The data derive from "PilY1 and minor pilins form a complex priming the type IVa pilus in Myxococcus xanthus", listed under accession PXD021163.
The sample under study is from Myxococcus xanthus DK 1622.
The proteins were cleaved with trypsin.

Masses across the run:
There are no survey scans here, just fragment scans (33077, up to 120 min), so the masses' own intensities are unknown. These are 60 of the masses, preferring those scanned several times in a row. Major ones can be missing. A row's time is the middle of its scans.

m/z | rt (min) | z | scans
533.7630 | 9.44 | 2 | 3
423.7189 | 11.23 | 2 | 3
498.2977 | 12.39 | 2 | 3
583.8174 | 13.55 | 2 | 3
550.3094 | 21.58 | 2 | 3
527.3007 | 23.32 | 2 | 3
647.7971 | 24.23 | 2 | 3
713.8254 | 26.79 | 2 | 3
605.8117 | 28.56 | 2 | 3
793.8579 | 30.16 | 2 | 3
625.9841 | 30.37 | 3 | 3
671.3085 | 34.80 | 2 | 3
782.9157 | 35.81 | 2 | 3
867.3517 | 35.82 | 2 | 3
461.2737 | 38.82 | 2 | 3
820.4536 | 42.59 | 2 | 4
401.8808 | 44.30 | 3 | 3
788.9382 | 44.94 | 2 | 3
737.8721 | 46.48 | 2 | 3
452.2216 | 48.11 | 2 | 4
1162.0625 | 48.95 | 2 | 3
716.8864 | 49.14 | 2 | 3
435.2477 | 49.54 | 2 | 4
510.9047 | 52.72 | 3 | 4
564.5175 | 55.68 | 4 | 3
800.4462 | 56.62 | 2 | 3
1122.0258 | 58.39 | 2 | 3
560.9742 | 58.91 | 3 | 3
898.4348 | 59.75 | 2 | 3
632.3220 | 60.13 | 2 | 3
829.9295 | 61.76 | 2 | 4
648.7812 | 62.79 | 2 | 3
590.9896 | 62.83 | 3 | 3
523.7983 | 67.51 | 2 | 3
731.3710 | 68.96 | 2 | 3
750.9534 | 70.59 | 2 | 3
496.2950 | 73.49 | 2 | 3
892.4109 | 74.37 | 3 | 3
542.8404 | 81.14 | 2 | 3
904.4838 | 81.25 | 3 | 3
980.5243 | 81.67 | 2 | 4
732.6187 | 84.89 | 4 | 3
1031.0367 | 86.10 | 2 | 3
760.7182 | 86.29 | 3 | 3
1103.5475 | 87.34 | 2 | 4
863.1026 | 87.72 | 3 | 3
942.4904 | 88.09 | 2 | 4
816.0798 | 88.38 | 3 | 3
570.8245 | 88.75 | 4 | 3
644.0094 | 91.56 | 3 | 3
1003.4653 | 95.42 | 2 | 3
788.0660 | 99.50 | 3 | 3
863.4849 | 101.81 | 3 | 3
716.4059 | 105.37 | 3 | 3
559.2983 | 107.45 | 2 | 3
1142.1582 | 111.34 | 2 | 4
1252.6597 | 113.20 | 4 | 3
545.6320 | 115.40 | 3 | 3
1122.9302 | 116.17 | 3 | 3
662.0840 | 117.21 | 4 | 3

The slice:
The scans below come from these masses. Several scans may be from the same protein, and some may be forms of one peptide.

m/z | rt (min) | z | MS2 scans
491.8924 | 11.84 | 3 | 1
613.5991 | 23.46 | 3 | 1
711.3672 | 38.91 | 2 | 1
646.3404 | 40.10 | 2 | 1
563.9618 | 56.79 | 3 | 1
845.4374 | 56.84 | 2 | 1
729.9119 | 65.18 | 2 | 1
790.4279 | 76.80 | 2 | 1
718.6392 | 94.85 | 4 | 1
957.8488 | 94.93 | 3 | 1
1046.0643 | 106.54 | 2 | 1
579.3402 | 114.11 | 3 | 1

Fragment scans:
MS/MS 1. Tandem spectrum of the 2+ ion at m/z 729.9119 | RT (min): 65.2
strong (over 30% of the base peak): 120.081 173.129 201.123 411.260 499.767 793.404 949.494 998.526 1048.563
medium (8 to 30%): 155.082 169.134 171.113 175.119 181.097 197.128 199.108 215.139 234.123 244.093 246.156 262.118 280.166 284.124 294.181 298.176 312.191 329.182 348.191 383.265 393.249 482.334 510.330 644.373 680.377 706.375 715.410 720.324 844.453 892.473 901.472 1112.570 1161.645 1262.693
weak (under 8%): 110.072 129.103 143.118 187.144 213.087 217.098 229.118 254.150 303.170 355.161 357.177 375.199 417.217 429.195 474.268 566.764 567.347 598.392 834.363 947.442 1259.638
Best match: VPTLVGVSSLTTER - 0.99
Marked peaks: 169.134: a2; 175.119: y1; 197.128: b2; 280.166: b3-H2O; 294.181: internal-PTL-H2O; 298.176: b3; 312.191: internal-PTL; 383.265: a4; 393.249: b4-H2O; 411.260: b4; 482.334: a5; 510.330: b5; 567.347: b6; 680.377: y13++; 706.375: y6; 793.404: y7; 892.473: y8; 949.494: y9; 1048.563: y10; 1161.645: y11; 1262.693: y12
Probable co-eluting peptide: SLFNPGEAGLVEAR, charge 2, m/z 730.38; its peaks: 201.123: b2; 246.156: y2; 348.191: b3; 375.199: y3; 474.268: y4; 644.373: y6; 715.410: y7; 844.453: y8; 901.472: y9; 998.526: y10; 1112.570: y11; 1259.638: y12

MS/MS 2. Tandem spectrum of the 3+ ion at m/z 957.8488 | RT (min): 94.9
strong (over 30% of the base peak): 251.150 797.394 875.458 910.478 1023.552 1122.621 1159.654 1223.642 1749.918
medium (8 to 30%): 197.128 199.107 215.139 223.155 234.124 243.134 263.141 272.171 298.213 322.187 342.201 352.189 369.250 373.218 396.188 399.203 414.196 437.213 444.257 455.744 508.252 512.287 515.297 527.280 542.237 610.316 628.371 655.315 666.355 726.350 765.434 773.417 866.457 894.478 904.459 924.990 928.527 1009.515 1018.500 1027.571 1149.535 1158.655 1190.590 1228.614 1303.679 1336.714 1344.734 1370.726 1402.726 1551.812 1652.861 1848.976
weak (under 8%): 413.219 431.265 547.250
Best match: IHADAFAALLVPTSQLTVEEHLAAPTR - 0.99
Marked peaks: 197.128: internal-VP; 199.107: internal-PT; 215.139: internal-LT; 223.155: a2; 251.150: b2; 298.213: internal-ALL; 322.187: b3; 369.250: internal-AALL; 373.218: y3; 399.203: b8++; 414.196: internal-PTSQ; 437.213: b4; 444.257: y4; 455.744: b9++; 508.252: b5; 512.287: b10++; 515.297: y5; 527.280: internal-PTSQL; 628.371: y6; 655.315: b6; 726.350: b7; 765.434: y7; 797.394: b8; 866.457: y16-H2O++; 875.458: y16++; 894.478: y8; 910.478: b9; 924.990: y17++; 1023.552: b10; 1122.621: b11; 1223.642: y11; 1336.714: y12; 1370.726: y26-H2O++; 1551.812: y14; 1652.861: y15; 1749.918: y16; 1848.976: y17

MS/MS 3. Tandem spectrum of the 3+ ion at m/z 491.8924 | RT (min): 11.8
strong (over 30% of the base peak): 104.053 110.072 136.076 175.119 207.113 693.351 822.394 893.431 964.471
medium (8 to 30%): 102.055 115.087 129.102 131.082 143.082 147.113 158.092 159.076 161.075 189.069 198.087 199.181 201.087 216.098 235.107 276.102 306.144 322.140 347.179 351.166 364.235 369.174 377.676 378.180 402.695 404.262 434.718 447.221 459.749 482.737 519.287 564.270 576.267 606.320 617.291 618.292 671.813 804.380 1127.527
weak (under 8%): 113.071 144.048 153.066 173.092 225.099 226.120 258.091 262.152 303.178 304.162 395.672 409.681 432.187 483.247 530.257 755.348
Best match: MGSAYAAESSDTKR - 0.99
Marked peaks: 102.055: imm. E; 104.053: imm. M; 115.087: internal-AA-CO; 131.082: internal-SA-CO; 136.076: imm. Y; 143.082: internal-AA; 158.092: y1-NH3; 159.076: internal-SA; 161.075: a2; 173.092: internal-AE-CO; 175.119: y1; 189.069: b2; 198.087: internal-GSA-H2O; 201.087: internal-AE; 207.113: internal-AY-CO; 216.098: internal-GSA; 235.107: internal-AY; 258.091: b3-H2O; 276.102: b3; 306.144: internal-AYA; 322.140: internal-SAY; 347.179: y6++; 402.695: y7-H2O++; 404.262: y3; 447.221: y8++; 482.737: y9++; 519.287: y4; 564.270: y10++; 606.320: y5; 671.813: y13++; 693.351: y6; 804.380: y7-H2O; 822.394: y7; 893.431: y8; 964.471: y9; 1127.527: y10

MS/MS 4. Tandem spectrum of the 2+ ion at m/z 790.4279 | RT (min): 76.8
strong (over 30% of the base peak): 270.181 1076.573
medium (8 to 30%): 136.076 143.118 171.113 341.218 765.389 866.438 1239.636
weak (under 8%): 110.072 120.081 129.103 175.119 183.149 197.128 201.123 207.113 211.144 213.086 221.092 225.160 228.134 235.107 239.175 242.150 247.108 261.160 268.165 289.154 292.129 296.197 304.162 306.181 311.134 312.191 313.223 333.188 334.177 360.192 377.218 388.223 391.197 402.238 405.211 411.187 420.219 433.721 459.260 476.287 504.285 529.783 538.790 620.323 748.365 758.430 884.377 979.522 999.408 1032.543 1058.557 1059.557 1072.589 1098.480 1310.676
Best match: GIVAYPITPFTSTGR - 0.99
Marked peaks: 120.081: imm. F; 136.076: imm. Y; 143.118: a2; 171.113: b2; 175.119: y1; 183.149: internal-PI-CO; 207.113: internal-AY-CO; 211.144: internal-PI; 235.107: internal-AY; 270.181: b3; 312.191: internal-PIT; 313.223: a4; 333.188: y3; 334.177: internal-VAY; 341.218: b4; 420.219: y4; 433.721: y8++; 459.260: internal-ITPF; 476.287: a5; 504.285: b5; 529.783: y10-H2O++; 538.790: y10++; 620.323: y11++; 748.365: y7-NH3; 765.389: y7; 866.438: y8; 979.522: y9; 1058.557: y10-H2O; 1059.557: y10-H2O M+1; 1076.573: y10; 1239.636: y11; 1310.676: y12

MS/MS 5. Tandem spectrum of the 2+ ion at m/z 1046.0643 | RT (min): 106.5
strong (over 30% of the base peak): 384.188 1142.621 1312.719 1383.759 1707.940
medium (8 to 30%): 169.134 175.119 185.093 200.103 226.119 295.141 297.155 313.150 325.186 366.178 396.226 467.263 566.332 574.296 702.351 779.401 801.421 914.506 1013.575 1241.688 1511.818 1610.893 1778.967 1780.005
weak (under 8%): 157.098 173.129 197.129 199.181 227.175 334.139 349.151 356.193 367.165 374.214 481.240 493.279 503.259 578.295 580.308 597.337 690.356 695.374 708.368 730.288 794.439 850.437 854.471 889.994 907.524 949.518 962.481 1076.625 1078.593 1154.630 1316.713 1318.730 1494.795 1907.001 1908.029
Best match: SPQAPVQAAVEVLVQAEQAR - 0.99
Marked peaks: 157.098: a2; 169.134: internal-PV-CO; 175.119: y1; 185.093: b2; 197.129: internal-PV; 200.103: internal-QA; 226.119: internal-PQ; 295.141: b3-H2O; 297.155: internal-PQA; 313.150: b3; 325.186: internal-PVQ; 356.193: a4; 366.178: b4-H2O; 367.165: b4-NH3; 374.214: y3; 384.188: b4; 396.226: internal-QAPV; 467.263: internal-PVQAA; 481.240: b5; 493.279: internal-PQAPV; 503.259: y4; 566.332: internal-PVQAAV; 574.296: y5; 580.308: b6; 690.356: b7-H2O; 702.351: y6; 708.368: b7; 779.401: b8; 801.421: y7; 850.437: b9; 854.471: y16++; 889.994: y17++; 914.506: y8; 949.518: b10; 1013.575: y9; 1142.621: y10; 1241.688: y11; 1312.719: y12; 1383.759: y13; 1494.795: y14-NH3; 1511.818: y14; 1610.893: y15; 1707.940: y16; 1778.967: y17

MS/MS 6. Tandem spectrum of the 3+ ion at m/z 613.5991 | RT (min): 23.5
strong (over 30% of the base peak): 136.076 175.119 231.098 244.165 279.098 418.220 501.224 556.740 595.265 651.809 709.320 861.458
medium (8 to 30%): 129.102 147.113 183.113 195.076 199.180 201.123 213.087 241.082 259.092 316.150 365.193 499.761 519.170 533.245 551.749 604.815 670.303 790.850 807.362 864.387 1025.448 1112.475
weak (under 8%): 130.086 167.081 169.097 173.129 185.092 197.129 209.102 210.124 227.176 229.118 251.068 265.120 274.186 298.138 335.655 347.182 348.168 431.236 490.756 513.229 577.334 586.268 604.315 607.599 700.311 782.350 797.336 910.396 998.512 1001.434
Best match: EEYDLSTHGHHDGWR - 0.99
Marked peaks: 136.076: imm. Y; 173.129: internal-LS-CO; 175.119: y1; 183.113: internal-LS-H2O; 201.123: internal-LS; 229.118: internal-DL; 231.098: a2; 241.082: b2-H2O; 259.092: b2; 279.098: internal-YD; 298.138: internal-DLS-H2O; 316.150: internal-DLS; 335.655: y5++; 418.220: y3; 501.224: y8++; 519.170: b4-H2O; 533.245: y4; 551.749: y9++; 595.265: y10++; 607.599: prec-H2O+++; 651.809: y11++; 670.303: y5; 700.311: y12-H2O++; 709.320: y12++; 790.850: y13++; 807.362: y6; 864.387: y7; 1001.434: y8

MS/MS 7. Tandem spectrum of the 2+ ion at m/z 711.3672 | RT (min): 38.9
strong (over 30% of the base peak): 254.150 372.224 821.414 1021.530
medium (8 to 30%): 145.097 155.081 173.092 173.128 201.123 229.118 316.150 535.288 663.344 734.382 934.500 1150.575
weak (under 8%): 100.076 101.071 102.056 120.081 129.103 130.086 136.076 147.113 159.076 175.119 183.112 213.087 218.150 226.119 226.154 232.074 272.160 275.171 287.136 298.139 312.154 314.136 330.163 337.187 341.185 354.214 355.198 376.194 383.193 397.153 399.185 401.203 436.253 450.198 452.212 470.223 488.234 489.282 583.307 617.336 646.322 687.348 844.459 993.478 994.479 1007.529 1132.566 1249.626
Best match: ATVESLSAQYPGAK - 0.99
Marked peaks: 101.071: imm. Q; 102.056: imm. E; 129.103: y1-H2O; 130.086: y1-NH3; 136.076: imm. Y; 145.097: a2; 147.113: y1; 155.081: b2-H2O; 173.092: b2; 201.123: y2-NH3; 218.150: y2; 226.119: internal-PGA; 229.118: internal-VE; 254.150: b3-H2O; 272.160: b3; 275.171: y3; 287.136: internal-SAQ; 298.139: internal-VES-H2O; 312.154: internal-TVE-H2O; 316.150: internal-VES; 330.163: internal-TVE; 354.214: y4-H2O; 355.198: y4-NH3; 372.224: y4; 383.193: b4-H2O; 401.203: b4; 450.198: internal-SAQY; 470.223: b5-H2O; 488.234: b5; 535.288: y5; 583.307: b6-H2O; 646.322: y6-NH3; 663.344: y6; 734.382: y7; 821.414: y8; 934.500: y9; 1021.530: y10; 1132.566: y11-H2O; 1150.575: y11
Probable co-eluting peptide: GTEEYNLQLSNR, charge 2, m/z 712.34; its peaks: 159.076: b2; 175.119: y1; 376.194: y3; 617.336: y5; 844.459: y7; 1007.529: y8

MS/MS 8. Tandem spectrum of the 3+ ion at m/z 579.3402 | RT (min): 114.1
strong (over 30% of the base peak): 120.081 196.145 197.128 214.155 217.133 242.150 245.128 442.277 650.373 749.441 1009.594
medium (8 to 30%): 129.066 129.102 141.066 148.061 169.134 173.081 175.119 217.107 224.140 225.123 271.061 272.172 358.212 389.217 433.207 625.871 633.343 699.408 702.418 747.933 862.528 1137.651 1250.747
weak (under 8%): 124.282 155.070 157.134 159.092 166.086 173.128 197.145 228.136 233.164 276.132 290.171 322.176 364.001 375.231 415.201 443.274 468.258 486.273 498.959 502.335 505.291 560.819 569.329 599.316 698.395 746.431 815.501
Best match: QLPFLQFIVAHGLPR - 0.99
Marked peaks: 120.081: imm. F; 175.119: y1; 214.155: a2; 217.133: internal-PF-CO; 224.140: b2-H2O; 225.123: b2-NH3; 242.150: b2; 245.128: internal-PF; 272.172: y2; 276.132: internal-QF; 290.171: y5++; 322.176: b3-NH3; 358.212: internal-LPF; 389.217: internal-FLQ; 442.277: y4; 468.258: b4-H2O; 486.273: b4; 498.959: y13+++; 560.819: y10-NH3++; 569.329: y10++; 625.871: y11++; 633.343: y6-NH3; 650.373: y6; 699.408: y12++; 747.933: y13++; 749.441: y7; 862.528: y8; 1009.594: y9; 1137.651: y10; 1250.747: y11
Probable co-eluting peptide: IAWEVVPQLAETIIR, charge 3, m/z 580.00; its peaks: 502.335: y4; 599.316: b5; 702.418: y6; 815.501: y7

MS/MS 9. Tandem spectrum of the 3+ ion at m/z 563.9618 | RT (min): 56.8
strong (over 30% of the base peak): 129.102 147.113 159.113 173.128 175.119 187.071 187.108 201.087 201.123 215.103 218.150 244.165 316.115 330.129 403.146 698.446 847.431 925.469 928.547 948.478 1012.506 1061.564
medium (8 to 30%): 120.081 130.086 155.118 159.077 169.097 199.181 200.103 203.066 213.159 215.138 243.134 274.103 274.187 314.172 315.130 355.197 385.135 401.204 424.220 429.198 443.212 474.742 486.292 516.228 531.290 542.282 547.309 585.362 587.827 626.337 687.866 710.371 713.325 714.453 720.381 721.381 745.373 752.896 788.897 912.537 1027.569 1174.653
Best match: LSDAEIITHYETVAK - 0.99
Marked peaks: 129.102: y1-H2O; 130.086: y1-NH3; 147.113: y1; 159.113: y3++; 173.128: a2; 201.123: b2; 218.150: y2; 274.103: internal-SDA; 314.172: internal-AEI; 316.115: internal-DAE; 401.204: internal-ETVA; 403.146: internal-SDAE; 424.220: y7++; 429.198: internal-DAEI; 474.742: y8++; 516.228: b5; 531.290: y9++; 547.309: y5; 587.827: y10++; 687.866: y12++; 710.371: y6; 745.373: y13++; 788.897: y14++; 847.431: y7; 948.478: y8; 1061.564: y9; 1174.653: y10

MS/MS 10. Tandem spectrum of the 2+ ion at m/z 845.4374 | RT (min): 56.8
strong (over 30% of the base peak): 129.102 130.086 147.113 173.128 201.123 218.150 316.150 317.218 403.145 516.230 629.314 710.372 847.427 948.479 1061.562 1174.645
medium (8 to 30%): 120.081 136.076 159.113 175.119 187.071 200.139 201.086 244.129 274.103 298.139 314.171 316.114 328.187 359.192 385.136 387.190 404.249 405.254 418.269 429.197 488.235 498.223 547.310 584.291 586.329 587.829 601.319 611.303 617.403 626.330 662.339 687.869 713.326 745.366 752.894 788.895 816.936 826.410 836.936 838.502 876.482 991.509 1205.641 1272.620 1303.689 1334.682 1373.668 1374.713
Same neutral mass as scan 9, at another charge and at about the same time. Recurring here: scan 9's y6, y7, y8, y9, y10, y10++, y12++ and y14++.
Best match: LSDAEIITHYETVAK - 0.99
Marked peaks: 129.102: y1-H2O; 130.086: y1-NH3; 136.076: imm. Y; 147.113: y1; 173.128: a2; 187.071: internal-DA; 200.139: y2-H2O; 201.086: internal-AE; 201.123: b2; 218.150: y2; 274.103: internal-SDA; 298.139: b3-H2O; 314.171: internal-AEI; 316.114: internal-DAE; 316.150: b3; 317.218: y3; 359.192: a4; 387.190: b4; 403.145: internal-SDAE; 418.269: y4; 429.197: internal-DAEI; 488.235: a5; 498.223: b5-H2O; 516.230: b5; 547.310: y5; 587.829: y10++; 601.319: a6; 611.303: b6-H2O; 629.314: b6; 687.869: y12++; 710.372: y6; 788.895: y14++; 847.427: y7; 948.479: y8; 1061.562: y9; 1174.645: y10; 1272.620: b11; 1303.689: y11; 1373.668: b12

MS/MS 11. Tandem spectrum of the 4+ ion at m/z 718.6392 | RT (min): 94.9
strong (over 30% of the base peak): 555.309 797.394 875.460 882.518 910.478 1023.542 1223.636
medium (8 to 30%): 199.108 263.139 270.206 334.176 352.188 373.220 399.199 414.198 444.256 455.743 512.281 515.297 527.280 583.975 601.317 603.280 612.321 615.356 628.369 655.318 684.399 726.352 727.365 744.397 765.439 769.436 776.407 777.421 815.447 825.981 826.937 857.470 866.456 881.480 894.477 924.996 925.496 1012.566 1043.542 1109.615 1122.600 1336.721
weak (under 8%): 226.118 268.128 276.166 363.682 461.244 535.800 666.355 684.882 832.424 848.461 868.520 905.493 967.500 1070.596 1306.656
The same neutral mass as scan 2, in a different charge state and at about the same time. The peaks in common include scan 2's y4, y5, y6, y7, y8, y11, y12 and y16++.
Best match: IHADAFAALLVPTSQLTVEEHLAAPTR - 0.99
Marked peaks: 199.108: internal-PT; 276.166: y2; 363.682: b7++; 373.220: y3; 399.199: b8++; 414.198: internal-PTSQ; 444.256: y4; 455.743: b9++; 512.281: b10++; 515.297: y5; 527.280: internal-PTSQL; 583.975: y16+++; 612.321: y11++; 628.369: y6; 655.318: b6; 726.352: b7; 765.439: y7; 776.407: y14++; 797.394: b8; 826.937: y15++; 866.456: y16-H2O++; 875.460: y16++; 894.477: y8; 910.478: b9; 1122.600: y10; 1223.636: y11; 1336.721: y12

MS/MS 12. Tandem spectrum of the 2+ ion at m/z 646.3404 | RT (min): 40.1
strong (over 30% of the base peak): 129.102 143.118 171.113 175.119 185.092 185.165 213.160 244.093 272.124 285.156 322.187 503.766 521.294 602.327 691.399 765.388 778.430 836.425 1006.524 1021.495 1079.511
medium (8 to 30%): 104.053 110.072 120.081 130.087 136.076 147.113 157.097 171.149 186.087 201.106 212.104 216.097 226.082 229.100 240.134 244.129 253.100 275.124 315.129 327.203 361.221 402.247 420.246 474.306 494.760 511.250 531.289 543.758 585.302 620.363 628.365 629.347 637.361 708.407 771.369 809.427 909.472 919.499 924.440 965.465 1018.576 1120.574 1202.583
Best match: VINEAYAELNR - 0.90
Marked peaks: 136.076: imm. Y; 175.119: y1; 185.165: a2; 213.160: b2; 315.129: internal-NEA; 327.203: b3; 402.247: y3; 531.289: y4; 585.302: y5-NH3; 602.327: y5; 765.388: y6; 836.425: y7; 965.465: y8; 1079.511: y9
Probable co-eluting peptide: VANPMSAVTSSVK, charge 2, m/z 645.84; its peaks: 147.113: y1; 171.113: b2; 285.156: b3; 420.246: y4; 521.294: y5; 620.363: y6; 691.399: y7; 778.430: y8; 909.472: y9; 1006.524: y10; 1120.574: y11

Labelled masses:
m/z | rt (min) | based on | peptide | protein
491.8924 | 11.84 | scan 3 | MGSAYAAESSDTKR | hflK
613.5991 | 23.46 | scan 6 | EEYDLSTHGHHDGWR | Diguanylate cyclase (Q1D1H6)
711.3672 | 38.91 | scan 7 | ATVESLSAQYPGAK | Diguanylate cyclase (Q1D1H6)
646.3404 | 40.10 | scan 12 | VINEAYAELNR | hflK
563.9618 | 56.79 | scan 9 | LSDAEIITHYETVAK | Dihydrodipicolinate synthase family protein (Q1CXM5)
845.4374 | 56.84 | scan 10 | LSDAEIITHYETVAK | Dihydrodipicolinate synthase family protein (Q1CXM5)
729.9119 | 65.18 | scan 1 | VPTLVGVSSLTTER | Dihydrodipicolinate synthase family protein (Q1CXM5)
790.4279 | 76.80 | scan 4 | GIVAYPITPFTSTGR | Dihydrodipicolinate synthase family protein (Q1CXM5)
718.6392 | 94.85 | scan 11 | IHADAFAALLVPTSQLTVEEHLAAPTR | Diguanylate cyclase (Q1D1H6)
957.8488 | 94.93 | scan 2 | IHADAFAALLVPTSQLTVEEHLAAPTR | Diguanylate cyclase (Q1D1H6)
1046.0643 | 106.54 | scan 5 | SPQAPVQAAVEVLVQAEQAR | Diguanylate cyclase (Q1D1H6)
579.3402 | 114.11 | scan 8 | QLPFLQFIVAHGLPR | Dihydrodipicolinate synthase family protein (Q1CXM5)

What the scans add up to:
- Scans 1, 4, 8, 9 and 10: 4 peptides of Dihydrodipicolinate synthase family protein (MXAN_6731, Q1CXM5). These scans cover residues 7-21, 74-87, 113-127 and 239-253 of its 297 residues.
- Scans 2, 5, 6, 7 and 11: 4 peptides of Diguanylate cyclase (MXAN_5347, Q1D1H6). These scans cover residues 24-43, 67-81, 110-123 and 127-153 of its 234 residues.
- Scans 3 and 12: 2 peptides of Protein HflK (hflK, Q1D7J9). These scans cover residues 113-126 and 245-255 of its 356 residues.